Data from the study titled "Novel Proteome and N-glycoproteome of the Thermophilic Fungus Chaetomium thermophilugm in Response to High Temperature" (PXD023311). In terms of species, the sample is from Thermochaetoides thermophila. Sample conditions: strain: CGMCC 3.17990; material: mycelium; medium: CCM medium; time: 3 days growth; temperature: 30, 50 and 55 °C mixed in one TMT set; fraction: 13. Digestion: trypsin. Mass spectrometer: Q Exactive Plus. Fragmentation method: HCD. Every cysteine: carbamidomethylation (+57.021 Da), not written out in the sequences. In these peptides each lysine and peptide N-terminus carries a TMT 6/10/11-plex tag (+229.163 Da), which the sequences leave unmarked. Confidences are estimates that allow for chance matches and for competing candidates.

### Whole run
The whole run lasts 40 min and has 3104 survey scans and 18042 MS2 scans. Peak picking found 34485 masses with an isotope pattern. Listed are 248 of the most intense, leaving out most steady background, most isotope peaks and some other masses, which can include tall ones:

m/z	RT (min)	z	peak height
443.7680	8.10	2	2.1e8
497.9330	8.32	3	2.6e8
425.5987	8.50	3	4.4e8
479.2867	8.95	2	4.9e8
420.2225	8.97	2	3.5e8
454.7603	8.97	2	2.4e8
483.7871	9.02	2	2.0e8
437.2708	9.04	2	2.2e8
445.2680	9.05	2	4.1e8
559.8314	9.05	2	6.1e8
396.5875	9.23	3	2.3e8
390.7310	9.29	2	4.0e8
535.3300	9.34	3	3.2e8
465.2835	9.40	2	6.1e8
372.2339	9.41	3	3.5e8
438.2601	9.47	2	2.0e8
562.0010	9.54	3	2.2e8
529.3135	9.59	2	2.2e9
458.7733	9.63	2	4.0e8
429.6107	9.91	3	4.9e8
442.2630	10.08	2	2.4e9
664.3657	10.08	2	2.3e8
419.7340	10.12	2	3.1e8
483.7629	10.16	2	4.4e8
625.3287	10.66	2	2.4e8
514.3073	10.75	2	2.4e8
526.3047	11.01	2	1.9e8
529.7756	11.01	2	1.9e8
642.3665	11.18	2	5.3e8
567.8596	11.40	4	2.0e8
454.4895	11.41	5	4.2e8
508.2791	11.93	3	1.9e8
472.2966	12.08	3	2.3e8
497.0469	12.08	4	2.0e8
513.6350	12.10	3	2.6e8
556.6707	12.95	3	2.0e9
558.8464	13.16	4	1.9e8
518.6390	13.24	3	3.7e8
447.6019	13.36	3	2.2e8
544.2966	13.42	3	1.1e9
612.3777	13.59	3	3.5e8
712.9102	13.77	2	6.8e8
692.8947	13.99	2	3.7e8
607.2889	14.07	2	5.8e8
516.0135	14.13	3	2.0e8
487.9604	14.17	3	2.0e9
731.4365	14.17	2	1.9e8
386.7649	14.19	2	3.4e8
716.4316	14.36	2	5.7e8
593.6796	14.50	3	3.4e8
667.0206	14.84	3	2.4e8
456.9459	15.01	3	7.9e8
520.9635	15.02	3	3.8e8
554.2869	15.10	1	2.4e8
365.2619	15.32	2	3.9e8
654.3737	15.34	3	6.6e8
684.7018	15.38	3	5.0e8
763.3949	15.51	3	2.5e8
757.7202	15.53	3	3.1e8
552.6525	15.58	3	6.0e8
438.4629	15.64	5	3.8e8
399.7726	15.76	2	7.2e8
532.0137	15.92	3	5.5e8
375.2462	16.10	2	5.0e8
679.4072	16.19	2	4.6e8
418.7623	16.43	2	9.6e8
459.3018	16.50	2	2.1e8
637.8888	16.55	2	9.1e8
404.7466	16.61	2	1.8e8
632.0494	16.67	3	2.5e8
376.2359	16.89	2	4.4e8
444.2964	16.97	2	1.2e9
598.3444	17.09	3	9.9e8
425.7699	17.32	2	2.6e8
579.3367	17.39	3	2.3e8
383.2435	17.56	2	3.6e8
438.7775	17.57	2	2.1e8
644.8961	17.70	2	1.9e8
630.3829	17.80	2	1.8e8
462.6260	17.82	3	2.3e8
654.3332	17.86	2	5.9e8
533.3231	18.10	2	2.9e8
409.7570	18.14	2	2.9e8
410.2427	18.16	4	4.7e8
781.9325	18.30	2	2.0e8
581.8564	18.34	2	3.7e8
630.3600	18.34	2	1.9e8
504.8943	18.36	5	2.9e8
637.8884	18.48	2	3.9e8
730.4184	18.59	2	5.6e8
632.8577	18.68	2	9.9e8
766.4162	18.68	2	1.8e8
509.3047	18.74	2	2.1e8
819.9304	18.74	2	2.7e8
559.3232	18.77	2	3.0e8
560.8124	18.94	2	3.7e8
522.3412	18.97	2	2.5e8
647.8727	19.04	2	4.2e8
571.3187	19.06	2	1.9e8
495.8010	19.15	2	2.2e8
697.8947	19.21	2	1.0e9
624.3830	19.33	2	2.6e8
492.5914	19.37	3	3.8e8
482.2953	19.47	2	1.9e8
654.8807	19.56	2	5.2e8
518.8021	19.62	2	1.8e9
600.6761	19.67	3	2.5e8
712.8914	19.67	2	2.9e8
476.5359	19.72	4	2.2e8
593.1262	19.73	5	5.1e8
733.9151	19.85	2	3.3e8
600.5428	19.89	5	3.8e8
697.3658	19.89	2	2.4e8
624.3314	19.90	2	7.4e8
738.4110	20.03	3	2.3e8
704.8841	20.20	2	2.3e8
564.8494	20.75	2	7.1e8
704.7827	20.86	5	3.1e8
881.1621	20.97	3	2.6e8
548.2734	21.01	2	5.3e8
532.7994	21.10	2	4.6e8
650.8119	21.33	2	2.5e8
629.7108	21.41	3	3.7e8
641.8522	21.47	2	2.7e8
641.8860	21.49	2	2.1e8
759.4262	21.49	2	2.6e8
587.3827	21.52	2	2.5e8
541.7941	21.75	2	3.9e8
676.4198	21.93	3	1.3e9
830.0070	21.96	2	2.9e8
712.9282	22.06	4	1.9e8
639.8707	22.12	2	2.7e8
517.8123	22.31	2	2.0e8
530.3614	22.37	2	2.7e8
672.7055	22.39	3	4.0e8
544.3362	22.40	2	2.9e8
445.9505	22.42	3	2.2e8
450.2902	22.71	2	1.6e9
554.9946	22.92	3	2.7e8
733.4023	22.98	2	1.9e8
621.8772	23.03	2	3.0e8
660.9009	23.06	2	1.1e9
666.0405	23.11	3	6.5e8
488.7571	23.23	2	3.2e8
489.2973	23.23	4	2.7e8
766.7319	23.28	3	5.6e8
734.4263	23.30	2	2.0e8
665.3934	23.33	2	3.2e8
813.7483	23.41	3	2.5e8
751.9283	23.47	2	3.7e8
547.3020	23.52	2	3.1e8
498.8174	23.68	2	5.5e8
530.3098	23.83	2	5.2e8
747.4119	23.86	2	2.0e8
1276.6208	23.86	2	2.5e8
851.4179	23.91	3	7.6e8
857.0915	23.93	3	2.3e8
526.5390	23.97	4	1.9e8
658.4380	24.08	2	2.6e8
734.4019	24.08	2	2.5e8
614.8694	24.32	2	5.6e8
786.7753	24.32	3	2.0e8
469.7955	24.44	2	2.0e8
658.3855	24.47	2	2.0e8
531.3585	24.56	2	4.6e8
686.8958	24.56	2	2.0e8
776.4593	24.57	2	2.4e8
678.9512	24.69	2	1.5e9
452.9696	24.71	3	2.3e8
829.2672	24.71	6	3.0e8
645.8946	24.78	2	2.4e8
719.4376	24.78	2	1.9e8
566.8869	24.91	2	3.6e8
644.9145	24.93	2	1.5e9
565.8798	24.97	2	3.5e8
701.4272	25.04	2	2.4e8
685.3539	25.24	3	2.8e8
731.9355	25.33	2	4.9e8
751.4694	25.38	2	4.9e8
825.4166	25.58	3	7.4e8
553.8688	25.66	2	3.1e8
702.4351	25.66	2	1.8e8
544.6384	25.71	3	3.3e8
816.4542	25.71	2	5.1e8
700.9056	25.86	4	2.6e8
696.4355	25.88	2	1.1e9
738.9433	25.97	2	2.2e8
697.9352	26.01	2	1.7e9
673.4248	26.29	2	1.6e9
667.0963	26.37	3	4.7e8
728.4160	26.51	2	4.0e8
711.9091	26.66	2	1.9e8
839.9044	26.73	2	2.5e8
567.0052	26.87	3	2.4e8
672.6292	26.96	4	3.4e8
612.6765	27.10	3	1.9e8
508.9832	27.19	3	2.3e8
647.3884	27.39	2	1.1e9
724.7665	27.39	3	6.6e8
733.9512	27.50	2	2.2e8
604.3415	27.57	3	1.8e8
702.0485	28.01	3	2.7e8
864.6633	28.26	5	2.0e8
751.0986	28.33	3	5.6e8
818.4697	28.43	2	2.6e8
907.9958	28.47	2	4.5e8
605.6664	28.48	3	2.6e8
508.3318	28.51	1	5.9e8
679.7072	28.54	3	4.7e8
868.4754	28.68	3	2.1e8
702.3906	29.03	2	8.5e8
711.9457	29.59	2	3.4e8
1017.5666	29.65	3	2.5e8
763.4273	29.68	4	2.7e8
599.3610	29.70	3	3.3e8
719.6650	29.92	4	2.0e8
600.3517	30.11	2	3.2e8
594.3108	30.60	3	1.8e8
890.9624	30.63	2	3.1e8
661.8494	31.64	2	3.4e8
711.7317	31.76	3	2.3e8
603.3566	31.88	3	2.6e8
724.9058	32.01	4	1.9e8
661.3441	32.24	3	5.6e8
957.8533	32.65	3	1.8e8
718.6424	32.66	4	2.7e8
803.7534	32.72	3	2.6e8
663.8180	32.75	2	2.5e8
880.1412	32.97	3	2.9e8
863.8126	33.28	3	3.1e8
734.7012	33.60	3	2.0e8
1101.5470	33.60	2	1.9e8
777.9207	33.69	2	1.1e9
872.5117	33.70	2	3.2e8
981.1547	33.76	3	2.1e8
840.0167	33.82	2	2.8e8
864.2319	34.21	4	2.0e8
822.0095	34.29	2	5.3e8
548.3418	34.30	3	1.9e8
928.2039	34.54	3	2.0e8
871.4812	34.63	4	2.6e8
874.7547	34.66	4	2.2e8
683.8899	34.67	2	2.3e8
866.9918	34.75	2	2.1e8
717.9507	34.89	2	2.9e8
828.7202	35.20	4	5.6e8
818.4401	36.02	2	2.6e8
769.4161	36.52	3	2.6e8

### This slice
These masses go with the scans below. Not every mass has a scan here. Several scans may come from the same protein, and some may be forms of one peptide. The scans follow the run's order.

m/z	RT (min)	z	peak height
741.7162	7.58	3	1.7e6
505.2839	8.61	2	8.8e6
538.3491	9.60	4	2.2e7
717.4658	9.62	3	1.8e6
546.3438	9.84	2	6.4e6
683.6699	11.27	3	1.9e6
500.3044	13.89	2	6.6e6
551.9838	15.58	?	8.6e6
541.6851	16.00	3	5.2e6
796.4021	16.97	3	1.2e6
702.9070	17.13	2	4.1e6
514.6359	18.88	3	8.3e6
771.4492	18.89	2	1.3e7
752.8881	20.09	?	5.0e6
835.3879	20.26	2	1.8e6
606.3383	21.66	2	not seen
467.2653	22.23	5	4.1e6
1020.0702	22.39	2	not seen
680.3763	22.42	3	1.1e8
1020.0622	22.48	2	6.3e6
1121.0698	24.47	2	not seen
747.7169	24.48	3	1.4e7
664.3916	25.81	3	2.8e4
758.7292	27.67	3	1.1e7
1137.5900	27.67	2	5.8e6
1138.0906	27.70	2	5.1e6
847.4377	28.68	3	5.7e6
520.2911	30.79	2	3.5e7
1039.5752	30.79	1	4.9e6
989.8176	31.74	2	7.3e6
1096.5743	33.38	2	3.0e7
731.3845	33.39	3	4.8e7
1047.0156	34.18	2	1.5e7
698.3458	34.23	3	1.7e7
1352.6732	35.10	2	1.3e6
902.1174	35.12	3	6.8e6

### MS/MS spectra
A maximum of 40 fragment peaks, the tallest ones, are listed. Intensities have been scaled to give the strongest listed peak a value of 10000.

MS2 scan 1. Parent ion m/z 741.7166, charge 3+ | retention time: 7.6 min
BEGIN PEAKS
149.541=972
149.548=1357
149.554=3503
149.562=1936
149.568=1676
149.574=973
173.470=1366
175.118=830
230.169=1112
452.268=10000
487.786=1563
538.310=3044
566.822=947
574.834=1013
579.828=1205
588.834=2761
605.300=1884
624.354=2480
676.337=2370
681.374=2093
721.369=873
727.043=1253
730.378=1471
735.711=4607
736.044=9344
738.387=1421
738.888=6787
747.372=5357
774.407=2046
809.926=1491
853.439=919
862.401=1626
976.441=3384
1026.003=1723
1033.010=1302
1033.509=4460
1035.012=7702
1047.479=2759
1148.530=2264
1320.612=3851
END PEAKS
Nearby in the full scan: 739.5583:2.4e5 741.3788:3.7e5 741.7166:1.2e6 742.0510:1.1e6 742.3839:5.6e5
Annotation: 175.118: y1 | 230.169: whole tag | 452.268: b4(2+) | 487.786: b5(2+) | 538.310: b6(2+) | 579.828: b7-H2O(2+) | 588.834: b7(2+) | 605.300: y6 | 624.354: b8(2+) | 676.337: y7 | 681.374: b9(2+) | 730.378: b10-NH3(2+) | 735.711: precursor-H2O(3+) | 736.044: precursor-NH3(3+) | 738.888: b10(2+) | 747.372: y8 | 774.407: b11(2+) | 809.926: b12(2+) | 853.439: b13(2+) | 862.401: y9 | 976.441: y10 | 1047.479: y11 | 1148.530: y12 | 1320.612: y14
Best hit: NKSDATTANDAASANASR
Probability: 99%
Next best: n/a

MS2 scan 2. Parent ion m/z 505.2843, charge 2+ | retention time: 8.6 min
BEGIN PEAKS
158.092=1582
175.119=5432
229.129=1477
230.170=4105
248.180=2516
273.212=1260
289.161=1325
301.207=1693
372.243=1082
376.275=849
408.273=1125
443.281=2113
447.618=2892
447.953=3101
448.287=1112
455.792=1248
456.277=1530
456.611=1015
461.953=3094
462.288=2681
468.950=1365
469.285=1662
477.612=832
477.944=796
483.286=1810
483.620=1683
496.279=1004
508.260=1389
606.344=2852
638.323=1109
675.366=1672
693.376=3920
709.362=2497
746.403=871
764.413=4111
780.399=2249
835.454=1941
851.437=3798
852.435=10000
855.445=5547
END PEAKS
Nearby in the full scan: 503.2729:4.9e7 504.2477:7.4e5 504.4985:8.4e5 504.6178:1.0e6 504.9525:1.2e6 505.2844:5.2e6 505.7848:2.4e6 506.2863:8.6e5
Annotation: 158.092: y1-NH3 | 175.119: y1 | 229.129: y2-NH3 | 230.170: whole tag | 273.212: a1 | 301.207: b1 | 372.243: b2 | 443.281: b3 | 496.279: precursor-H2O(2+) | 606.344: b4 | 638.323: y6 | 675.366: b5-H2O | 693.376: b5 | 709.362: y7 | 746.403: b6-H2O | 764.413: b6 | 835.454: b7
Best hit: AAAYSAAR
Probability: 99%
Next best: n/a

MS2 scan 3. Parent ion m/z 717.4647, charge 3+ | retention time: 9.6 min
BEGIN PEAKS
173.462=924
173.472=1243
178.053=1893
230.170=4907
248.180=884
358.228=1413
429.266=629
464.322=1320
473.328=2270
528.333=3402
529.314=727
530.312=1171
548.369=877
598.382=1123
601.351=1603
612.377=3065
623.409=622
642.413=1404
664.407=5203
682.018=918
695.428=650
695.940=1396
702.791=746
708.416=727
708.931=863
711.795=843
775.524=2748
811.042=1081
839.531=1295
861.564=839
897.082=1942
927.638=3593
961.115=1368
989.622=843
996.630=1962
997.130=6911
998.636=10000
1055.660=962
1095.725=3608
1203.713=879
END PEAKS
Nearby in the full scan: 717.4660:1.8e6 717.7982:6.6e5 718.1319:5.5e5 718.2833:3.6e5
Annotation: 230.170: whole tag | 358.228: b1 | 429.266: b2 | 464.322: y4(2+) | 473.328: y2 | 528.333: b6(2+) | 530.312: b3 | 548.369: y6(2+) | 601.351: b4 | 612.377: b8(2+) | 623.409: internal APKP | 711.795: precursor-NH3(3+) | 775.524: y8(2+) | 811.042: y9(2+) | 839.531: b10(2+) | 861.564: y10(2+) | 897.082: y11(2+) | 927.638: y4 | 1055.660: b6 | 1095.725: y6
Best hit: QATAPKPAPKPK
Probability: 99%
Next best: n/a

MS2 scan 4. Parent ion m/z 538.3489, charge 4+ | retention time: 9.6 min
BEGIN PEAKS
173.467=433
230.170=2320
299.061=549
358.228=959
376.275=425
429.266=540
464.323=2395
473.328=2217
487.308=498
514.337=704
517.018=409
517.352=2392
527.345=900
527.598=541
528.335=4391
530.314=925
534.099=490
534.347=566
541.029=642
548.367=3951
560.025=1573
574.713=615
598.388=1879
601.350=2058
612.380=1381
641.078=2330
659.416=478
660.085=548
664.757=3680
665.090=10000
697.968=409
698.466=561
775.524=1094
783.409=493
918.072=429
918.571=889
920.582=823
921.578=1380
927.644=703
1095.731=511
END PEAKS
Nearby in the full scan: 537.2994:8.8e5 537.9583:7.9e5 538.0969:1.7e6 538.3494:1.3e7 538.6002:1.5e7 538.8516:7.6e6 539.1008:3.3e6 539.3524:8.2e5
The same neutral mass as scan 3, at another charge and at about the same time. Recurring here: that scan's b6(2+), b8(2+), y2, y4, y4(2+), y6, y6(2+) and y8(2+).
Annotation: 230.170: whole tag | 358.228: b1 | 376.275: y1 | 429.266: b2 | 464.323: y4(2+) | 473.328: y2 | 517.352: y8(3+) | 528.335: b6(2+) | 530.314: b3 | 534.099: precursor-NH3(4+) | 534.347: precursor-NH3(4+) iso1 | 541.029: y9(3+) | 548.367: y6(2+) | 560.025: b10(3+) | 574.713: y10(3+) | 598.388: y11(3+) | 601.350: b4 | 612.380: b8(2+) | 775.524: y8(2+) | 927.644: y4 | 1095.731: y6
Best hit: QATAPKPAPKPK
Probability: 99%
Next best: n/a

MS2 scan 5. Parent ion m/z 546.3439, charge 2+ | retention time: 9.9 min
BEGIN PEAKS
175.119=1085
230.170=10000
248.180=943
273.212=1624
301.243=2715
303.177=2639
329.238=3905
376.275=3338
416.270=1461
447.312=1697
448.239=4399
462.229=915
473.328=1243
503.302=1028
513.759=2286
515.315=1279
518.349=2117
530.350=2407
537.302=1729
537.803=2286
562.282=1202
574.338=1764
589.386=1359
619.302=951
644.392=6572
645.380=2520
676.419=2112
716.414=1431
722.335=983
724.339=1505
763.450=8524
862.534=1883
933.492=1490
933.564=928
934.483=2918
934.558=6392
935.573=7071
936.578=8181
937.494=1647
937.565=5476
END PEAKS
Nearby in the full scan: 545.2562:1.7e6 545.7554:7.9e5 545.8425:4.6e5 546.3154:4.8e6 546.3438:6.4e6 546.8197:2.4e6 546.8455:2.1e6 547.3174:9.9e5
Annotation: 230.170: whole tag | 376.275: y1 | 447.312: y2 | 503.302: b3 | 518.349: y3 | 574.338: b4 | 589.386: y4 | 645.380: b5 | 716.414: b6
Best hit: TATAAAK
Probability: 85%
Next best: n/a

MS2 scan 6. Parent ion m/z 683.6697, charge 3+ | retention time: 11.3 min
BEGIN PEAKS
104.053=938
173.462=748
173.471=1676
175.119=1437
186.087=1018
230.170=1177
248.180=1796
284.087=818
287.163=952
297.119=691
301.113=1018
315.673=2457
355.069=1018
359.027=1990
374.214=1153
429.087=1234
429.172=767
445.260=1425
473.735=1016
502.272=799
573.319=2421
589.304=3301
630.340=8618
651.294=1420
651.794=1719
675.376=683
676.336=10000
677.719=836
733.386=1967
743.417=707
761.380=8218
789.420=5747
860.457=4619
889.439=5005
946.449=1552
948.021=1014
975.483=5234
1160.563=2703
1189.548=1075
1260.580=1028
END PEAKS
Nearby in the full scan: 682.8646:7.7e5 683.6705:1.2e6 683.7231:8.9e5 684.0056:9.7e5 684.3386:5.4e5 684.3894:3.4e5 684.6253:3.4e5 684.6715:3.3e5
Annotation: 104.053: imm(M) | 175.119: y1 | 186.087: internal QG | 230.170: whole tag | 301.113: internal GQD | 374.214: y3 | 429.172: internal QGQD | 445.260: b2 | 502.272: y4 | 573.319: b3 | 589.304: y5 | 630.340: b4 | 676.336: y6 | 733.386: a5 | 761.380: b5 | 789.420: y7 | 860.457: y8 | 889.439: b6 | 975.483: y9 | 1160.563: y11 | 1189.548: b9 | 1260.580: b10
Best hit: SQQGMQGQDALSSQAQR
Probability: 99%
Next best: n/a

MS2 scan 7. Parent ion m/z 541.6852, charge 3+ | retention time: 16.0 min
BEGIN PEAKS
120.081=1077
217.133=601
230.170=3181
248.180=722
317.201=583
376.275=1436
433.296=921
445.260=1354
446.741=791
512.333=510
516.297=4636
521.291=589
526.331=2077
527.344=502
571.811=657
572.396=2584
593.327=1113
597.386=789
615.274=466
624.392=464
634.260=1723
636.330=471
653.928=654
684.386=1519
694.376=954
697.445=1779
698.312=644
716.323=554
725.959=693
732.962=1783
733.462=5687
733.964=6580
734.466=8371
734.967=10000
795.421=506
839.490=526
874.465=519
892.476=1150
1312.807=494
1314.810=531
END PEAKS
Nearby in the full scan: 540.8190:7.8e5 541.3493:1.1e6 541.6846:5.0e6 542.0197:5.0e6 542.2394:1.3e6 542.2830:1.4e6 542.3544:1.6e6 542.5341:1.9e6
Annotation: nothing assigned
Best hit: not identified

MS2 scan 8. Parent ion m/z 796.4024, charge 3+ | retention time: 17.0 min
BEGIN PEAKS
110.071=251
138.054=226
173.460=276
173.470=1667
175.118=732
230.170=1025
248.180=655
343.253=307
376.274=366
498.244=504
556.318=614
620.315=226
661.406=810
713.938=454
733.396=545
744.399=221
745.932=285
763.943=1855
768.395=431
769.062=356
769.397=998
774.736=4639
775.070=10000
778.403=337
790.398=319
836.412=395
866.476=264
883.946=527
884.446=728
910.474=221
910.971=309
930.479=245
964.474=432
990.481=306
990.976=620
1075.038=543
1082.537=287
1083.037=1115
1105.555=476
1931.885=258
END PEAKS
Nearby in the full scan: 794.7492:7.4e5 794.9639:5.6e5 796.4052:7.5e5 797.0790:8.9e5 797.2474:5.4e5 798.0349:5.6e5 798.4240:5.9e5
Annotation: 110.071: imm(H) | 175.118: y1 | 230.170: whole tag | 343.253: b1 | 556.318: y5-CH4SO | 620.315: y5 | 768.395: y7-CH4SO | 769.397: b11-NH3(2+) | 774.736: precursor-CH4SO(3+) | 775.070: precursor-CH4SO(3+) iso1 | 790.398: precursor-NH3(3+) | 836.412: b5 | 883.946: b13(2+) | 884.446: b13(2+) iso1 | 964.474: b6
Best hit: ICGFEQPLSHRPDVQAM[Oxidation]R isolated at M+1
Probability: 85%
Next best: n/a

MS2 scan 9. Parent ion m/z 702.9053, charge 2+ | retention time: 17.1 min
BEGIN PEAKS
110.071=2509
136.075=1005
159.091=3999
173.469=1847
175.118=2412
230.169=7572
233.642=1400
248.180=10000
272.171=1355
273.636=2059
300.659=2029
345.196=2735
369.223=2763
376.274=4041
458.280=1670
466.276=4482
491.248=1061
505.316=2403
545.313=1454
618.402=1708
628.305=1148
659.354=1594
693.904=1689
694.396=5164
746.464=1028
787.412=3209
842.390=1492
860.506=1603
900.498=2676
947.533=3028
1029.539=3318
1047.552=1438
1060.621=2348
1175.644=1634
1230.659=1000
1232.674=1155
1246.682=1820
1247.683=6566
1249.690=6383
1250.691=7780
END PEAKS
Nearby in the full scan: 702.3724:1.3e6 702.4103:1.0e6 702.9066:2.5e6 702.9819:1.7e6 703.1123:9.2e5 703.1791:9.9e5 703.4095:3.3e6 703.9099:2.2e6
Annotation: 230.169: whole tag | 345.196: b1 | 376.274: y1 | 458.280: b2 | 505.316: y2 | 545.313: b3 | 618.402: y3 | 659.354: b4 | 693.904: precursor-H2O(2+) | 694.396: precursor-NH3(2+) | 746.464: y4 | 787.412: b5 | 860.506: y5 | 900.498: b6 | 947.533: y6 | 1029.539: b7 | 1060.621: y7
Best hit: DLSNQLEK
Probability: 99%
Next best: n/a

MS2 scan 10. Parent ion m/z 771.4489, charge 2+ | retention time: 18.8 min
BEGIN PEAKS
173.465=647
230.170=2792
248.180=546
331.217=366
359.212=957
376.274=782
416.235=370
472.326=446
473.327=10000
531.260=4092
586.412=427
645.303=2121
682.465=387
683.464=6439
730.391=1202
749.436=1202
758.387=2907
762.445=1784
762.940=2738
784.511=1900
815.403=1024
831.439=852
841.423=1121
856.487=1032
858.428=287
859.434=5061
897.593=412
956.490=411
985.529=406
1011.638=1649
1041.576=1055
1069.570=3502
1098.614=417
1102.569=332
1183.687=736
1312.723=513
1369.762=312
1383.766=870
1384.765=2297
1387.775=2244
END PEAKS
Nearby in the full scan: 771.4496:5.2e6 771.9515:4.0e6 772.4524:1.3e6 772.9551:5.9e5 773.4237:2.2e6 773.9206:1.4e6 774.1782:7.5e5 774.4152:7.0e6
Annotation: 230.170: whole tag | 331.217: a1 | 359.212: b1 | 376.274: y1 | 416.235: b2 | 473.327: y2 | 531.260: b3 | 586.412: y3 | 645.303: b4 | 683.464: y4 | 730.391: a5 | 758.387: b5 | 762.445: precursor-H2O(2+) | 762.940: precursor-NH3(2+) | 784.511: y5 | 831.439: a6 | 841.423: b6-H2O | 859.434: b6 | 897.593: y6 | 956.490: b7 | 1011.638: y7 | 1041.576: a8 | 1069.570: b8 | 1183.687: y9
Best hit: EGDNLTPLPK
Probability: 99%
Next best: n/a

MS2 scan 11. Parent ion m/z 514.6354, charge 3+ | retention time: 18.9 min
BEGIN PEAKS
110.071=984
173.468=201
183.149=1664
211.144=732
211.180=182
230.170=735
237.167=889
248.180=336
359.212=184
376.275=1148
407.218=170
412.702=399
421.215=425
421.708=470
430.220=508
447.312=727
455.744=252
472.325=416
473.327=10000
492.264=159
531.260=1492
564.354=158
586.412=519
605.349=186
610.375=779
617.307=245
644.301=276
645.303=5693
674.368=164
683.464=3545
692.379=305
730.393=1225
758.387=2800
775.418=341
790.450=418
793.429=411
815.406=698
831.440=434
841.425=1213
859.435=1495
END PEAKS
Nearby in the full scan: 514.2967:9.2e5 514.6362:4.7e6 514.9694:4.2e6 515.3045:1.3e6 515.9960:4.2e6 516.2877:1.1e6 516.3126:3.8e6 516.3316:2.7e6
Same neutral mass as scan 10, in a different charge state and at about the same time. Shared peaks include that scan's b3, b4, b5, b6, y1, y2, y3 and y4.
Annotation: 183.149: internal PL-CO | 211.144: internal PL | 230.170: whole tag | 237.167: y2(2+) | 359.212: b1 | 376.275: y1 | 473.327: y2 | 531.260: b3 | 586.412: y3 | 617.307: a4 | 645.303: b4 | 683.464: y4 | 730.393: a5 | 758.387: b5 | 831.440: a6 | 841.425: b6-H2O | 859.435: b6
Best hit: EGDNLTPLPK
Probability: 99%
Next best: n/a

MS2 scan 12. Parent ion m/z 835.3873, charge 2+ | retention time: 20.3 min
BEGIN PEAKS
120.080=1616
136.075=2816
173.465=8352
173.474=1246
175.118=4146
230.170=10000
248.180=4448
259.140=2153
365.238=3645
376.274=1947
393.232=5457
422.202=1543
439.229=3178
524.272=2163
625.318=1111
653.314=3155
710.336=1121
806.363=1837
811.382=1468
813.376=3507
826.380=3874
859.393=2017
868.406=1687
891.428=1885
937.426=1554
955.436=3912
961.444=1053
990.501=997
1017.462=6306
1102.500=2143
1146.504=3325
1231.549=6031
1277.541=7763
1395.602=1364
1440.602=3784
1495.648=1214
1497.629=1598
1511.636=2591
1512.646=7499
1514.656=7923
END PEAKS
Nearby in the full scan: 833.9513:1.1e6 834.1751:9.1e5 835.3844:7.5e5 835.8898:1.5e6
Annotation: 120.080: imm(F) | 136.075: imm(Y) | 175.118: y1 | 230.170: whole tag | 259.140: y2-NH3 | 365.238: a1 | 393.232: b1 | 422.202: y3-NH3 | 439.229: y3 | 524.272: b2 | 625.318: a3 | 653.314: b3 | 710.336: b4 | 811.382: b5 | 826.380: precursor-H2O(2+) | 859.393: y7 | 868.406: b6 | 937.426: b7-H2O | 955.436: b7 | 1017.462: y9 | 1102.500: b8 | 1146.504: y10 | 1231.549: b9 | 1277.541: y11 | 1495.648: b11
Best hit: YMEGTGSFEYTR
Probability: 99%
Next best: n/a

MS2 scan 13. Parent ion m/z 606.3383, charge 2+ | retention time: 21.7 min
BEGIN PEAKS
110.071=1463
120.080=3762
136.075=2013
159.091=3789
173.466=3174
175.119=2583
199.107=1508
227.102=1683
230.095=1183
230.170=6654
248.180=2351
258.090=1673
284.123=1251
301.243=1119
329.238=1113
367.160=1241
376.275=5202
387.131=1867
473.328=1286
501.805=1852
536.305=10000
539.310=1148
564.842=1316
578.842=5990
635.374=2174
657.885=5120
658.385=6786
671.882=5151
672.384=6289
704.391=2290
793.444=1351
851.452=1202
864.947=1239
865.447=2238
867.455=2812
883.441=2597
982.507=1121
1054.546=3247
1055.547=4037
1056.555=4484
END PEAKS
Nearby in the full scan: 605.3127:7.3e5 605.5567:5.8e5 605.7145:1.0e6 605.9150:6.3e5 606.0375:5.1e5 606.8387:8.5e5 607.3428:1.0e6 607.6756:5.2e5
Annotation: 120.080: imm(F) | 136.075: imm(Y) | 175.119: y1 | 230.170: whole tag | 301.243: a1 | 329.238: b1 | 704.391: b5 | 867.455: b6 | 883.441: y8
Best hit: VGNFGYIGR
Probability: 99%
Next best: n/a

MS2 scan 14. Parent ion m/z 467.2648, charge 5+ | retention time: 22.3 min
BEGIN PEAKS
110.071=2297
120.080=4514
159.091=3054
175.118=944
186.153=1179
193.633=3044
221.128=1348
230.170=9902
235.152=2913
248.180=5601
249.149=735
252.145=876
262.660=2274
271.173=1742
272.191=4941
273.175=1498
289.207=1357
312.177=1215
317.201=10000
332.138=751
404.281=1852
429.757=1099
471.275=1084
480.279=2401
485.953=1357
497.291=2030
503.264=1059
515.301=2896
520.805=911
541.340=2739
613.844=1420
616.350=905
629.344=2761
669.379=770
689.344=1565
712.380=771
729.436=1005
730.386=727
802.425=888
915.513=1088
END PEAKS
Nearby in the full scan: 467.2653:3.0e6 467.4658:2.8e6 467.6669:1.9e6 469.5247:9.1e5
Annotation: 159.091: imm(W) | 175.118: y1 | 230.170: whole tag
Best hit: VTGWTLAYYLWLALLYR isolated at M+1
Probability: 35%
Next best: QMPALYSLGLTNIVSRPSR (10%)

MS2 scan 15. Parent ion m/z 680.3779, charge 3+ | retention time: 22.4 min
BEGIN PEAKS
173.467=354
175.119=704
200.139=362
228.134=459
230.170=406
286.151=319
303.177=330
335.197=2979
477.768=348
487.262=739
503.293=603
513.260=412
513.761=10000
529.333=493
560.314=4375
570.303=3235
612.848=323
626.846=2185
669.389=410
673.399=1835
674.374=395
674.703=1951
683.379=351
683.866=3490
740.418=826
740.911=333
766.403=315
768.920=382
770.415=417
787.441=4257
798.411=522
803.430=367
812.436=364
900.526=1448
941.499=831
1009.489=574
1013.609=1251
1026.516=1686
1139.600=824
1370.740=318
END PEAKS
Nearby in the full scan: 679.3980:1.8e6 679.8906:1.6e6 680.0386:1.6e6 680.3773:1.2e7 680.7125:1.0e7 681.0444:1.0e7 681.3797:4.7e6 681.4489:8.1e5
Annotation: 175.119: y1 | 200.139: internal IN-CO | 228.134: internal IN | 230.170: whole tag | 286.151: y3-NH3 | 303.177: y3 | 335.197: b4(2+) | 503.293: y5 | 513.761: b9(2+) | 560.314: y6 | 570.303: b10(2+) | 626.846: b11(2+) | 669.389: b4 | 673.399: y7 | 674.374: precursor-H2O(3+) | 674.703: precursor-NH3(3+) | 683.866: b12(2+) | 766.403: b6-NH3 | 768.920: b14(2+) | 770.415: y8-NH3 | 787.441: y8 | 803.430: b15-H2O(2+) | 812.436: b15(2+) | 900.526: y9 | 1009.489: b9-NH3 | 1013.609: y10 | 1026.516: b9 | 1139.600: b10 | 1370.740: y15
Best hit: ARPDGGAGDIINIGSIAGR
Probability: 99%
Next best: n/a

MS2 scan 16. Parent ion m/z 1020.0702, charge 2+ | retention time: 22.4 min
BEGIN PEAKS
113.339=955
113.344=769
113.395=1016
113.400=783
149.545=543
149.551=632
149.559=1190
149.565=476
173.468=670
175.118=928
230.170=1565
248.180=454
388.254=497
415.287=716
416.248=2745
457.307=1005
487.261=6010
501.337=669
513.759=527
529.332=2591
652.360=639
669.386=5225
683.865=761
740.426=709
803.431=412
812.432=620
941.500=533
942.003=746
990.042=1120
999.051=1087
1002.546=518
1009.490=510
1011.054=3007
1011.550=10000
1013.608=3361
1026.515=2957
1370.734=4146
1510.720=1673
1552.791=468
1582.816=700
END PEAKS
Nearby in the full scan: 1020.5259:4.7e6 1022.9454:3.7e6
Same neutral mass as scan 15, in a different charge state and at about the same time. Recurring here: that scan's b4, b9, b9(2+), b12(2+), b15(2+), y1, y10 and y15.
Annotation: 175.118: y1 | 230.170: whole tag | 457.307: b2 | 513.759: b9(2+) | 652.360: b4-NH3 | 669.386: b4 | 683.865: b12(2+) | 803.431: b15-H2O(2+) | 812.432: b15(2+) | 1009.490: b9-NH3 | 1011.054: precursor-H2O(2+) | 1011.550: precursor-NH3(2+) | 1013.608: y10 | 1026.515: b9 | 1370.734: y15 | 1582.816: y17
Best hit: ARPDGGAGDIINIGSIAGR
Probability: 90%
Next best: n/a

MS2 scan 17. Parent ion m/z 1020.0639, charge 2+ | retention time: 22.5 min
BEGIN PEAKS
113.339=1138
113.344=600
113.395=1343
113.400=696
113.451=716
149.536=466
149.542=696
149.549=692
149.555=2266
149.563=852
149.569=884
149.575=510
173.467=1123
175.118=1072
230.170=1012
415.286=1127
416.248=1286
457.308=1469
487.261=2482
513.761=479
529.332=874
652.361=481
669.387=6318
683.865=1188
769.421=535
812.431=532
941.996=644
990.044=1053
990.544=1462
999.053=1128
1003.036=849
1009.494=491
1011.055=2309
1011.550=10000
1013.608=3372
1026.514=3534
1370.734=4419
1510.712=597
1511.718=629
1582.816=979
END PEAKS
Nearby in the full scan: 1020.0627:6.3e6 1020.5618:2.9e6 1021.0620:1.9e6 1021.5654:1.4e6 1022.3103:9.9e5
The same neutral mass as scan 15, at another charge and at about the same time. The peaks in common include scan 15's b4, b9, b9(2+), b12(2+), b15(2+), y1, y10 and y15.
Annotation: 175.118: y1 | 230.170: whole tag | 457.308: b2 | 513.761: b9(2+) | 652.361: b4-NH3 | 669.387: b4 | 683.865: b12(2+) | 812.431: b15(2+) | 1009.494: b9-NH3 | 1011.055: precursor-H2O(2+) | 1011.550: precursor-NH3(2+) | 1013.608: y10 | 1026.514: b9 | 1370.734: y15 | 1582.816: y17
Best hit: ARPDGGAGDIINIGSIAGR
Probability: 90%
Next best: n/a

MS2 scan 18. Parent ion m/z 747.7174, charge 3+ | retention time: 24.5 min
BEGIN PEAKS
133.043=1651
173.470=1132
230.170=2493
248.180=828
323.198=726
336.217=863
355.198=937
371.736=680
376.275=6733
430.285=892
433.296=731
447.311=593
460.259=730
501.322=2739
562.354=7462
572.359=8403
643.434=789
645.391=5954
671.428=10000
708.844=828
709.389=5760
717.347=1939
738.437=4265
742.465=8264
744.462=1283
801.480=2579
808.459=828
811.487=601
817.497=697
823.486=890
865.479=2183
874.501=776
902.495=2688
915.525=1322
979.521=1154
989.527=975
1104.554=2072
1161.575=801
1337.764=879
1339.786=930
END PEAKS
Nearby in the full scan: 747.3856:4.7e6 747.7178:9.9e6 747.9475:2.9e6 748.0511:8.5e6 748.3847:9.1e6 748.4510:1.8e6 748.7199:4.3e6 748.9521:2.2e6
Annotation: 133.043: imm(C(cam)) | 230.170: whole tag | 323.198: y3-CH4SO(2+) | 355.198: y3(2+) | 376.275: y1 | 430.285: b2 | 501.322: b3 | 562.354: y2 | 572.359: b4 | 643.434: a5 | 645.391: y3-CH4SO | 671.428: b5 | 709.389: y3 | 742.465: b6 | 744.462: y4-CH4SO | 801.480: y5-CH4SO | 808.459: y4 | 865.479: y5 | 874.501: a7 | 902.495: b7 | 915.525: y6-CH4SO | 979.521: y6 | 989.527: b8 | 1104.554: b9 | 1161.575: b10
Best hit: SLAAVACSDGTNGVM[Oxidation]WK
Probability: 99%
Next best: n/a

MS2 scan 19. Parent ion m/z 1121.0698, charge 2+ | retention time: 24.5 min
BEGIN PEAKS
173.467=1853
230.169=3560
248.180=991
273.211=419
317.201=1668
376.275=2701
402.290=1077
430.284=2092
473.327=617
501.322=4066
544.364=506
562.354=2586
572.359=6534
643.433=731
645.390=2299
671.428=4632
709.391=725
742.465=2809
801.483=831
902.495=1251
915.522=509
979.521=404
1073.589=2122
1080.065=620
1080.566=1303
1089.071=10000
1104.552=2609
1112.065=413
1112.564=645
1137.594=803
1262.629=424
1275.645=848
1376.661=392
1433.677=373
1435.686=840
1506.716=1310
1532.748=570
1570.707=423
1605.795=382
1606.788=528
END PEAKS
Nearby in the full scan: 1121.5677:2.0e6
Same neutral mass as scan 18, in a different charge state and at about the same time. Recurring here: scan 18's b5, b6, b7, b9, y1, y2, y3 and y6.
Annotation: 230.169: whole tag | 317.201: b1 | 376.275: y1 | 402.290: a2 | 430.284: b2 | 473.327: a3 | 501.322: b3 | 544.364: a4 | 562.354: y2 | 572.359: b4 | 643.433: a5 | 645.390: y3-CH4SO | 671.428: b5 | 709.391: y3 | 742.465: b6 | 801.483: y5-CH4SO | 902.495: b7 | 915.522: y6-CH4SO | 979.521: y6 | 1073.589: y8-CH4SO | 1080.566: y7 | 1089.071: precursor-CH4SO(2+) | 1104.552: b9 | 1112.065: precursor-H2O(2+) | 1112.564: precursor-NH3(2+) | 1137.594: y8 | 1262.629: b11 | 1275.645: y10-CH4SO | 1376.661: b12 | 1433.677: b13 | 1435.686: y11-CH4SO | 1506.716: y12-CH4SO | 1532.748: b14 | 1570.707: y12 | 1605.795: y13-CH4SO | 1606.788: y13-CH4SO iso1
Best hit: SLAAVACSDGTNGVM[Oxidation]WK
Probability: 99%
Next best: n/a

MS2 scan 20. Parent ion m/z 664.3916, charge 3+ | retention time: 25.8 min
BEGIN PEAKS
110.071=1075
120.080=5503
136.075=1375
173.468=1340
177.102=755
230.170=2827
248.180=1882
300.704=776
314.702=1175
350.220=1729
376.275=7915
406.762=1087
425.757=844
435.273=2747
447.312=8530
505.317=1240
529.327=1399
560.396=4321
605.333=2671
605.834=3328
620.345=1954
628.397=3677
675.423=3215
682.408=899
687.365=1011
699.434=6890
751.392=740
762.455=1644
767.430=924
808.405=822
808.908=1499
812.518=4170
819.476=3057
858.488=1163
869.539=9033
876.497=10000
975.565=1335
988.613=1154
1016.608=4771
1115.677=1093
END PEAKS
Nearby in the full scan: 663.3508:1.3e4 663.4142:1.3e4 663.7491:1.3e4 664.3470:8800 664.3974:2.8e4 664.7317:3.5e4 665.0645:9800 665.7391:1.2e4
Annotation: nothing assigned
Best hit: no confident match

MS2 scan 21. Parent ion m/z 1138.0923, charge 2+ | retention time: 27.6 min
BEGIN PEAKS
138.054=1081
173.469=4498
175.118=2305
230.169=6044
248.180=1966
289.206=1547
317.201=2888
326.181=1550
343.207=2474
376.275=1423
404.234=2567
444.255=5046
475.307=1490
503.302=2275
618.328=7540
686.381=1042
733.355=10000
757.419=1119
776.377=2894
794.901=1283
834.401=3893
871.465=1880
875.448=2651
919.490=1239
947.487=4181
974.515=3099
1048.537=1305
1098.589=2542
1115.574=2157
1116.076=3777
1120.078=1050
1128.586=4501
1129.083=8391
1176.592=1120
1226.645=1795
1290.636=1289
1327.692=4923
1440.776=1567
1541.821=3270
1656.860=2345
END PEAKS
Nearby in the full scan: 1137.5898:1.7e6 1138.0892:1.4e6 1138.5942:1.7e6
Annotation: 175.118: y1 | 230.169: whole tag | 289.206: a1 | 317.201: b1 | 326.181: y3-NH3 | 343.207: y3 | 404.234: b2 | 444.255: y4 | 475.307: a3 | 503.302: b3 | 618.328: b4 | 686.381: y6 | 733.355: b5 | 757.419: y7 | 834.401: b6 | 871.465: y8 | 919.490: a7 | 947.487: b7 | 1048.537: b8 | 1098.589: y10 | 1128.586: precursor-H2O(2+) | 1129.083: precursor-NH3(2+) | 1176.592: b9 | 1226.645: y11 | 1290.636: b10 | 1327.692: y12 | 1440.776: y13 | 1541.821: y14 | 1656.860: y15
Best hit: SSVDDTITQNLNALETPAR isolated at M+1
Probability: 99%
Next best: n/a

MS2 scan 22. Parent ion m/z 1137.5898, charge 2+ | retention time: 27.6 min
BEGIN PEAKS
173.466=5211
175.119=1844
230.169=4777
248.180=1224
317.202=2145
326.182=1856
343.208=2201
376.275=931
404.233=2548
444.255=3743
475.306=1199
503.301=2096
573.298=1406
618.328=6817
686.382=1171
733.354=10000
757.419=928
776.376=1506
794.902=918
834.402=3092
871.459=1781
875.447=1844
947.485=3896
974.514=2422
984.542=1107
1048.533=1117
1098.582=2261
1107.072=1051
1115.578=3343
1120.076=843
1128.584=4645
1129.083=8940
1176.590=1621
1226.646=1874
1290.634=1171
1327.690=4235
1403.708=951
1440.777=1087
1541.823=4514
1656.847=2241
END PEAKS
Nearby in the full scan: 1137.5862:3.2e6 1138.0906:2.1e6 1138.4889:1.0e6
Annotation: 175.119: y1 | 230.169: whole tag | 317.202: b1 | 326.182: y3-NH3 | 343.208: y3 | 404.233: b2 | 444.255: y4 | 475.306: a3 | 503.301: b3 | 573.298: y5 | 618.328: b4 | 686.382: y6 | 733.354: b5 | 757.419: y7 | 834.402: b6 | 871.459: y8 | 947.485: b7 | 984.542: y9 | 1048.533: b8 | 1098.582: y10 | 1128.584: precursor-H2O(2+) | 1129.083: precursor-NH3(2+) | 1176.590: b9 | 1226.646: y11 | 1290.634: b10 | 1327.690: y12 | 1403.708: b11 | 1440.777: y13 | 1541.823: y14 | 1656.847: y15
Best hit: SSVDDTITQNLNALETPAR
Probability: 99%
Next best: n/a

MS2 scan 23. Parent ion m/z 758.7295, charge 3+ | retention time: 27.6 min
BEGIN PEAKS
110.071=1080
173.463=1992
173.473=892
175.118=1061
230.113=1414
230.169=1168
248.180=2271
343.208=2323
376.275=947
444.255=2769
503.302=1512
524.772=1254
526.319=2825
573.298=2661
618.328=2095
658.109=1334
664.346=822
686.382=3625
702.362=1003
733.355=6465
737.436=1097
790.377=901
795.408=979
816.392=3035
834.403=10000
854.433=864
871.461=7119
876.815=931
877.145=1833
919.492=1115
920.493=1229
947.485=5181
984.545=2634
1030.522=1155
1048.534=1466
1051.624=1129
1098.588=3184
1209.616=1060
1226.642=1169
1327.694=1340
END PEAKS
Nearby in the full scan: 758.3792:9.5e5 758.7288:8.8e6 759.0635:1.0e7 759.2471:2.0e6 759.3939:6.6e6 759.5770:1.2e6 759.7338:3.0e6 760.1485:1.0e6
The same neutral mass as scan 22, in a different charge state and at about the same time. Shared peaks include scan 22's y4, y5, y6, y8, y9, y10, y11 and y12.
Annotation: 175.118: y1 | 230.113: internal TQ | 230.169: whole tag | 343.208: y3 | 444.255: y4 | 503.302: b3 | 573.298: y5 | 618.328: b4 | 664.346: y12(2+) | 686.382: y6 | 733.355: b5 | 816.392: b6-H2O | 834.403: b6 | 854.433: y8-NH3 | 871.461: y8 | 919.492: a7 | 920.493: a7 iso1 | 947.485: b7 | 984.545: y9 | 1030.522: b8-H2O | 1048.534: b8 | 1098.588: y10 | 1209.616: y11-NH3 | 1226.642: y11 | 1327.694: y12
Best hit: SSVDDTITQNLNALETPAR
Probability: 99%
Next best: n/a

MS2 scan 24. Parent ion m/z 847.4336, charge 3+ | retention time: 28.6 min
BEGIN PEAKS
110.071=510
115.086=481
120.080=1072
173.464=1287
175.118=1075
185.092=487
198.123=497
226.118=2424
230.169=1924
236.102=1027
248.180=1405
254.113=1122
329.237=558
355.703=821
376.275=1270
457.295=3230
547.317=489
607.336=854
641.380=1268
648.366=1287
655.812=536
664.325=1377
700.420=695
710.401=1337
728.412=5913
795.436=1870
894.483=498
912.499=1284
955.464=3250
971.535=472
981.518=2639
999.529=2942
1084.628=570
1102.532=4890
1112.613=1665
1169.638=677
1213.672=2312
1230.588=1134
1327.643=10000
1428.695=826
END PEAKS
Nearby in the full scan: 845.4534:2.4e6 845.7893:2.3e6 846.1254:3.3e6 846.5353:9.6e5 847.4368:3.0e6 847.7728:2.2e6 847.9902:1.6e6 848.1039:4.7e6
Annotation: 120.080: imm(F) | 175.118: y1 | 185.092: internal PS | 198.123: internal QP-CO | 226.118: internal QP | 230.169: whole tag | 329.237: b1 | 457.295: b2 | 547.317: y5 | 641.380: b4 | 648.366: y6 | 655.812: y11-NH3(2+) | 664.325: y11(2+) | 700.420: a5 | 710.401: b5-H2O | 728.412: b5 | 795.436: y7 | 894.483: b7-H2O | 912.499: b7 | 955.464: y8 | 971.535: a8 | 981.518: b8-H2O | 999.529: b8 | 1102.532: y9 | 1112.613: b9 | 1230.588: y10 | 1327.643: y11 | 1428.695: y12
Best hit: VQPSSPSSLTPQFCFTTSALR
Probability: 99%
Next best: n/a

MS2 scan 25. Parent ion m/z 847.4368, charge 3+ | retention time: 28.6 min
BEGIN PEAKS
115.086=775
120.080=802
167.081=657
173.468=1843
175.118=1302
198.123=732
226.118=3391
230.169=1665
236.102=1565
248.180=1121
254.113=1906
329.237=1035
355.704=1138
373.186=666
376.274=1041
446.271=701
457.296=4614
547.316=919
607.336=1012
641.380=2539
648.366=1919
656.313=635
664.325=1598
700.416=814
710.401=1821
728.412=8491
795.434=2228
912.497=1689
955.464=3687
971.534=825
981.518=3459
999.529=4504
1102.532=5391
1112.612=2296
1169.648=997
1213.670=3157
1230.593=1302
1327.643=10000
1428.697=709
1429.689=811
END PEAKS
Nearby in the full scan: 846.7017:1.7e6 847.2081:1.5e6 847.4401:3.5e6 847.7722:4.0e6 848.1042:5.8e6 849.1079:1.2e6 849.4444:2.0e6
The same precursor as scan 24 and at about the same time. Shared peaks include that scan's y6, y7, y8, y9, y10, y11, y11(2+) and y12.
Annotation: 120.080: imm(F) | 175.118: y1 | 198.123: internal QP-CO | 226.118: internal QP | 230.169: whole tag | 329.237: b1 | 373.186: internal PQF | 446.271: y4 | 457.296: b2 | 547.316: y5 | 641.380: b4 | 648.366: y6 | 664.325: y11(2+) | 700.416: a5 | 710.401: b5-H2O | 728.412: b5 | 795.434: y7 | 912.497: b7 | 955.464: y8 | 971.534: a8 | 981.518: b8-H2O | 999.529: b8 | 1102.532: y9 | 1112.612: b9 | 1213.670: b10 | 1230.593: y10 | 1327.643: y11 | 1428.697: y12 | 1429.689: y12 iso1
Best hit: VQPSSPSSLTPQFCFTTSALR
Probability: 99%
Next best: n/a

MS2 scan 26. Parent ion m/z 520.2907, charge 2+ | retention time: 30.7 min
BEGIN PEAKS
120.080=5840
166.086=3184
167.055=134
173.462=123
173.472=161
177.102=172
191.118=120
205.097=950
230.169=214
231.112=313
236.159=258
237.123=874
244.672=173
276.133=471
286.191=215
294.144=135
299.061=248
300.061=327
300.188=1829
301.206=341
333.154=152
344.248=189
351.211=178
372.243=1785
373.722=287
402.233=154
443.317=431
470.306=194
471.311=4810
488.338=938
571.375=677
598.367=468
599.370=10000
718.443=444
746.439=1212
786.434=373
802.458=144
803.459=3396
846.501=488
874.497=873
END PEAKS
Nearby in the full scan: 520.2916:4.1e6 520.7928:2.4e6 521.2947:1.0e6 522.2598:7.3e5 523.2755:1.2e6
Annotation: 120.080: imm(F) | 166.086: y1 | 177.102: internal FG-CO | 205.097: internal FG | 230.169: whole tag | 237.123: y2 | 276.133: y3-H2O | 294.144: y3 | 301.206: b1 | 333.154: internal QFG | 344.248: a2 | 372.243: b2 | 443.317: a3 | 471.311: b3 | 571.375: a4 | 599.370: b4 | 718.443: a5 | 746.439: b5 | 786.434: b6-NH3 | 803.459: b6 | 846.501: a7 | 874.497: b7
Best hit: AAVQFGAF
Probability: 99%
Next best: n/a

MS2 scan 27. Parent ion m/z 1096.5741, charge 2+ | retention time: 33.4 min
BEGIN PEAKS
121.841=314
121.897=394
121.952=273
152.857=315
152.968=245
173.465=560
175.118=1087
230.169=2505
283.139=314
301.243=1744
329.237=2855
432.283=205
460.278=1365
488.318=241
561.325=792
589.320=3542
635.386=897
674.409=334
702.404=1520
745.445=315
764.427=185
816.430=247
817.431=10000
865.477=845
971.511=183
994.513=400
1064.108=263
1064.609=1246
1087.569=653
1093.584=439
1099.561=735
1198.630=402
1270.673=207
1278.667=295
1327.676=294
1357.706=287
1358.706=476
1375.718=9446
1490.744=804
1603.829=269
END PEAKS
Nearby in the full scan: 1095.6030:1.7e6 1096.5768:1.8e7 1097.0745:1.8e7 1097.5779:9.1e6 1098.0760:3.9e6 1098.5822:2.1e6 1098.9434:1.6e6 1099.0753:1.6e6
Annotation: 175.118: y1 | 230.169: whole tag | 283.139: internal PGQ | 301.243: a1 | 329.237: b1 | 432.283: a2 | 460.278: b2 | 488.318: y4 | 561.325: a3 | 589.320: b3 | 635.386: y5 | 674.409: a4 | 702.404: b4 | 764.427: y6 | 817.431: b5 | 865.477: y7 | 971.511: b7 | 994.513: y8 | 1087.569: precursor-H2O(2+) | 1093.584: y9 | 1099.561: b8 | 1198.630: b9 | 1278.667: y11 | 1327.676: b10 | 1357.706: y12-H2O | 1375.718: y12 | 1490.744: y13 | 1603.829: y14
Best hit: VMEIDPGQVETEFSIIR
Probability: 99%
Next best: n/a

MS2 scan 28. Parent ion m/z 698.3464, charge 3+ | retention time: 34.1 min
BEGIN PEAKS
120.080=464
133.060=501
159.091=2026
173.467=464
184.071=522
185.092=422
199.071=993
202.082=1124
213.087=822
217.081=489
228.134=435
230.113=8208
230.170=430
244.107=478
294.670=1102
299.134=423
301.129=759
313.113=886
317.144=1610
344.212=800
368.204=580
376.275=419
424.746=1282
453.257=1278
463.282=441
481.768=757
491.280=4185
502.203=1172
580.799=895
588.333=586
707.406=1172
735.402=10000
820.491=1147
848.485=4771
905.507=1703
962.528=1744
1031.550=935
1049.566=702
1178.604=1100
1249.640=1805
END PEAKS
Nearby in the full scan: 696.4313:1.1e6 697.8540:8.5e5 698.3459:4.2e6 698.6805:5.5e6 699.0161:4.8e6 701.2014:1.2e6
Annotation: 120.080: imm(F) | 133.060: y1 | 159.091: imm(W) | 184.071: internal NS-H2O | 185.092: internal SP | 199.071: internal SE-H2O | 202.082: internal NS | 213.087: y2-NH3 | 217.081: internal SE | 228.134: internal IGG | 230.113: y2 | 230.170: whole tag | 244.107: internal GW | 299.134: y3-H2O | 301.129: internal WN | 317.144: y3 | 344.212: b1 | 463.282: a2 | 491.280: b2 | 588.333: b3 | 707.406: a4 | 735.402: b4 | 820.491: a5 | 848.485: b5 | 905.507: b6 | 962.528: b7 | 1031.550: b8-H2O | 1049.566: b8 | 1178.604: b9 | 1249.640: b10
Best hit: NFPFIGGSEAIGGWNSPN
Probability: 99%
Next best: n/a

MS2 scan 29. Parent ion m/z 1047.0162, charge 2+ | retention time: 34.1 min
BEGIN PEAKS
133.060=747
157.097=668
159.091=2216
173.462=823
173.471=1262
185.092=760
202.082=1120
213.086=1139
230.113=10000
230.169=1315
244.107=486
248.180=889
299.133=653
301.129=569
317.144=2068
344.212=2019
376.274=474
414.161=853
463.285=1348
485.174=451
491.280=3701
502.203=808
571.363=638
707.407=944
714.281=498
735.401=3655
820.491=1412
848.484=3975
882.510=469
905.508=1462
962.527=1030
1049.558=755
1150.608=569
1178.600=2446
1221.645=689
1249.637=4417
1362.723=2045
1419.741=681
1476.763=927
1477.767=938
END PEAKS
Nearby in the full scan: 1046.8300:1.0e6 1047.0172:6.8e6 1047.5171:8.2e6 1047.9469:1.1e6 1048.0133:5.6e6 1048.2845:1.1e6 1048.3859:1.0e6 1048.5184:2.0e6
Same neutral mass as scan 28, in a different charge state and at about the same time. Recurring here: scan 28's b6, b7, b8, b9, b10, y1, y2 and y3.
Annotation: 133.060: y1 | 157.097: internal SP-CO | 159.091: imm(W) | 185.092: internal SP | 202.082: internal NS | 213.086: y2-NH3 | 230.113: y2 | 230.169: whole tag | 244.107: internal GW | 299.133: y3-H2O | 301.129: internal WN | 317.144: y3 | 344.212: b1 | 414.161: y4-NH3 | 463.285: a2 | 491.280: b2 | 707.407: a4 | 714.281: y7-NH3 | 735.401: b4 | 820.491: a5 | 848.484: b5 | 905.508: b6 | 962.527: b7 | 1049.558: b8 | 1150.608: a9 | 1178.600: b9 | 1221.645: a10 | 1249.637: b10 | 1362.723: b11 | 1419.741: b12 | 1476.763: b13 | 1477.767: b13 iso1
Best hit: NFPFIGGSEAIGGWNSPN
Probability: 99%
Next best: n/a

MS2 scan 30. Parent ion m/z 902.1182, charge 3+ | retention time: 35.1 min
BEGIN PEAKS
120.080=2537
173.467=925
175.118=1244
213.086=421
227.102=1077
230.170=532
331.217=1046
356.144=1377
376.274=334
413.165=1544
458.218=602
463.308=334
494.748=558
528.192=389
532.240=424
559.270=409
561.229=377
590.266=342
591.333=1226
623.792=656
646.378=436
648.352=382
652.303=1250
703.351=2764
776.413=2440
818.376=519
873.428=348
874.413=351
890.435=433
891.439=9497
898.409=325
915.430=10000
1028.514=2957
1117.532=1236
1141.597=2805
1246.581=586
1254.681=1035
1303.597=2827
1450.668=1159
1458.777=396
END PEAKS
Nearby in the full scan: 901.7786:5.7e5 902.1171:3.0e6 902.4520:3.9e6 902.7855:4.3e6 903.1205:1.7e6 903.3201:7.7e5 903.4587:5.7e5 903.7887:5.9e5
Annotation: 120.080: imm(F) | 175.118: y1 | 213.086: internal DP | 227.102: internal PE | 230.170: whole tag | 331.217: b1 | 356.144: internal PEE | 413.165: internal PEEG | 458.218: y7(2+) | 561.229: internal PYGQD | 590.266: y4 | 591.333: b3 | 648.352: b4 | 703.351: y5 | 776.413: b5 | 818.376: y6 | 873.428: b6-H2O | 874.413: b6-NH3 | 891.439: b6 | 898.409: y7-NH3 | 915.430: y7 | 1028.514: y8 | 1117.532: b8 | 1141.597: y9 | 1246.581: b9 | 1254.681: y10 | 1303.597: b10 | 1450.668: b11 | 1458.777: y12
Best hit: TPYGQDPEEGFLLLPDLNWDR
Probability: 99%
Next best: n/a

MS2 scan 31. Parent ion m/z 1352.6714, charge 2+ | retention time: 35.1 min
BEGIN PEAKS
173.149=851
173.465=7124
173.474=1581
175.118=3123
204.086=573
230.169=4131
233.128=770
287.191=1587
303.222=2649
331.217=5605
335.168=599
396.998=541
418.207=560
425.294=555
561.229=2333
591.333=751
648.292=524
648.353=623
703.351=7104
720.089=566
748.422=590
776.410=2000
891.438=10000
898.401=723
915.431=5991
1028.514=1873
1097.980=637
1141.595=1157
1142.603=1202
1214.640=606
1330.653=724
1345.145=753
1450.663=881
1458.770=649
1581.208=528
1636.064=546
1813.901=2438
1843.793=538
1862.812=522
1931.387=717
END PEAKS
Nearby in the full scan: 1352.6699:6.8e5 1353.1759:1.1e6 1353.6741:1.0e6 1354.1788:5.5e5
The same neutral mass as scan 30, in a different charge state and at about the same time. Shared peaks include scan 30's b6, b11, y1, y5, y7, y8, y9 and y12.
Annotation: 175.118: y1 | 230.169: whole tag | 303.222: a1 | 331.217: b1 | 561.229: internal PYGQD | 591.333: b3 | 648.353: b4 | 703.351: y5 | 748.422: a5 | 776.410: b5 | 891.438: b6 | 898.401: y7-NH3 | 915.431: y7 | 1028.514: y8 | 1141.595: y9 | 1142.603: y9 iso1 | 1450.663: b11 | 1458.770: y12 | 1813.901: y15
Best hit: TPYGQDPEEGFLLLPDLNWDR
Probability: 99%
Next best: n/a

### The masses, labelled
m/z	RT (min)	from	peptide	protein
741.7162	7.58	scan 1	NKSDATTANDAASANASR	RNA polymerase II degradation factor 1 (G0S6P4)
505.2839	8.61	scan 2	AAAYSAAR	Small glutamine-rich tetratricopeptide repeat-containing protein 2-like protein (G0S4K2)
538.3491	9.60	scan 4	QATAPKPAPKPK	RNA polymerase II degradation factor 1 (G0S6P4)
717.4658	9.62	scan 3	QATAPKPAPKPK	RNA polymerase II degradation factor 1 (G0S6P4)
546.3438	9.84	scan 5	TATAAAK	Small glutamine-rich tetratricopeptide repeat-containing protein 2-like protein (G0S4K2)
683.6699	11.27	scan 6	SQQGMQGQDALSSQAQR	RNA polymerase II degradation factor 1 (G0S6P4)
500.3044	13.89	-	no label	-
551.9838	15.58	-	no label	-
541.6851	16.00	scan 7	no label	-
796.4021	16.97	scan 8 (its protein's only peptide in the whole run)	ICGFEQPLSHRPDVQAM[Oxidation]R isolated at M+1	Rhodopsin family protein (G0SD00) (rests on one peptide)
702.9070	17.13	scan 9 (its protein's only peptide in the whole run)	DLSNQLEK	Uncharacterized protein (G0S0C0) (rests on one peptide)
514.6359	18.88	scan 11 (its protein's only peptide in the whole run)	EGDNLTPLPK	MARVEL domain-containing protein (G0SG78) (rests on one peptide)
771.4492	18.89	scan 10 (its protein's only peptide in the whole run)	EGDNLTPLPK	MARVEL domain-containing protein (G0SG78) (rests on one peptide)
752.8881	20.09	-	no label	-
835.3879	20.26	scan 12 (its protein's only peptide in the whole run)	YMEGTGSFEYTR	Geranylgeranyl pyrophosphate synthetase (GGPP synthetase)-like protein (G0SDD1) (rests on one peptide)
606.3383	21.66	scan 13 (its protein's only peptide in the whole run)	VGNFGYIGR	carbonic anhydrase (G0SAA8) (rests on one peptide)
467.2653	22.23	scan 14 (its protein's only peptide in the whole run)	VTGWTLAYYLWLALLYR isolated at M+1 (only a guess)	Delta(14)-sterol reductase (G0S405), if the peptide is right (rests on one peptide)
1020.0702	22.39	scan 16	ARPDGGAGDIINIGSIAGR	Major facilitator superfamily (MFS) profile domain-containing protein (G0S5W4)
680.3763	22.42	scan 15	ARPDGGAGDIINIGSIAGR	Major facilitator superfamily (MFS) profile domain-containing protein (G0S5W4)
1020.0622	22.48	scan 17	ARPDGGAGDIINIGSIAGR	Major facilitator superfamily (MFS) profile domain-containing protein (G0S5W4)
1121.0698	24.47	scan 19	SLAAVACSDGTNGVM[Oxidation]WK	Uncharacterized protein (G0SH28)
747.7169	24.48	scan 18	SLAAVACSDGTNGVM[Oxidation]WK	Uncharacterized protein (G0SH28)
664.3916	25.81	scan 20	no label	-
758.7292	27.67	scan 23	SSVDDTITQNLNALETPAR	Caffeine-induced death protein Cid2 (G0S4M5)
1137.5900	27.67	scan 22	SSVDDTITQNLNALETPAR	Caffeine-induced death protein Cid2 (G0S4M5)
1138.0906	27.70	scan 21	SSVDDTITQNLNALETPAR isolated at M+1	Caffeine-induced death protein Cid2 (G0S4M5)
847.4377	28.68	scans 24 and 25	VQPSSPSSLTPQFCFTTSALR	Caffeine-induced death protein Cid2 (G0S4M5)
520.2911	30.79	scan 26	AAVQFGAF	RNA polymerase II degradation factor 1 (G0S6P4)
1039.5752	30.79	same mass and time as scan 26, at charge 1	AAVQFGAF	RNA polymerase II degradation factor 1 (G0S6P4)
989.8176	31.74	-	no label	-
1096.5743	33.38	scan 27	VMEIDPGQVETEFSIIR	Major facilitator superfamily (MFS) profile domain-containing protein (G0S5W4)
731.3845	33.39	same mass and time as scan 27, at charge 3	VMEIDPGQVETEFSIIR	Major facilitator superfamily (MFS) profile domain-containing protein (G0S5W4)
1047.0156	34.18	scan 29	NFPFIGGSEAIGGWNSPN	Uncharacterized protein (G0SH28)
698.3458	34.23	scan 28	NFPFIGGSEAIGGWNSPN	Uncharacterized protein (G0SH28)
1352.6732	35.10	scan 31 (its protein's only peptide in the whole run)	TPYGQDPEEGFLLLPDLNWDR	Putative mRNA decapping protein (G0S8A3) (rests on one peptide)
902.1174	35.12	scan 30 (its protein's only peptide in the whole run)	TPYGQDPEEGFLLLPDLNWDR	Putative mRNA decapping protein (G0S8A3) (rests on one peptide)

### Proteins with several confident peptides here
- Scans 1, 3, 4, 6 and 26: 4 peptides of RNA polymerase II degradation factor 1 (CTHT_0035110, G0S6P4, Chaetomium thermophilum). These scans cover residues 127-144, 243-254, 445-452 and 631-647 of its 955 residues.
- Scans 2 and 5: 2 peptides of Small glutamine-rich tetratricopeptide repeat-containing protein 2-like protein (CTHT_0031300, G0S4K2, Chaetomium thermophilum). These scans cover residues 76-82 and 152-159 of its 356 residues.
- Scans 15, 16, 17 and 27: 2 peptides of Major facilitator superfamily (MFS) profile domain-containing protein (CTHT_0033850, G0S5W4, Chaetomium thermophilum). These scans cover residues 607-625 and 659-675 of its 738 residues.
- Scans 18, 19, 28 and 29: 2 peptides of Uncharacterized protein (CTHT_0068470, G0SH28, Chaetomium thermophilum). These scans cover residues 33-49 and 60-77 of its 138 residues.
- Scans 21, 22, 23, 24 and 25: 2 peptides of Caffeine-induced death protein Cid2 (CTHT_0031540, G0S4M5, Chaetomium thermophilum). These scans cover residues 2-22 and 30-48 of its 197 residues.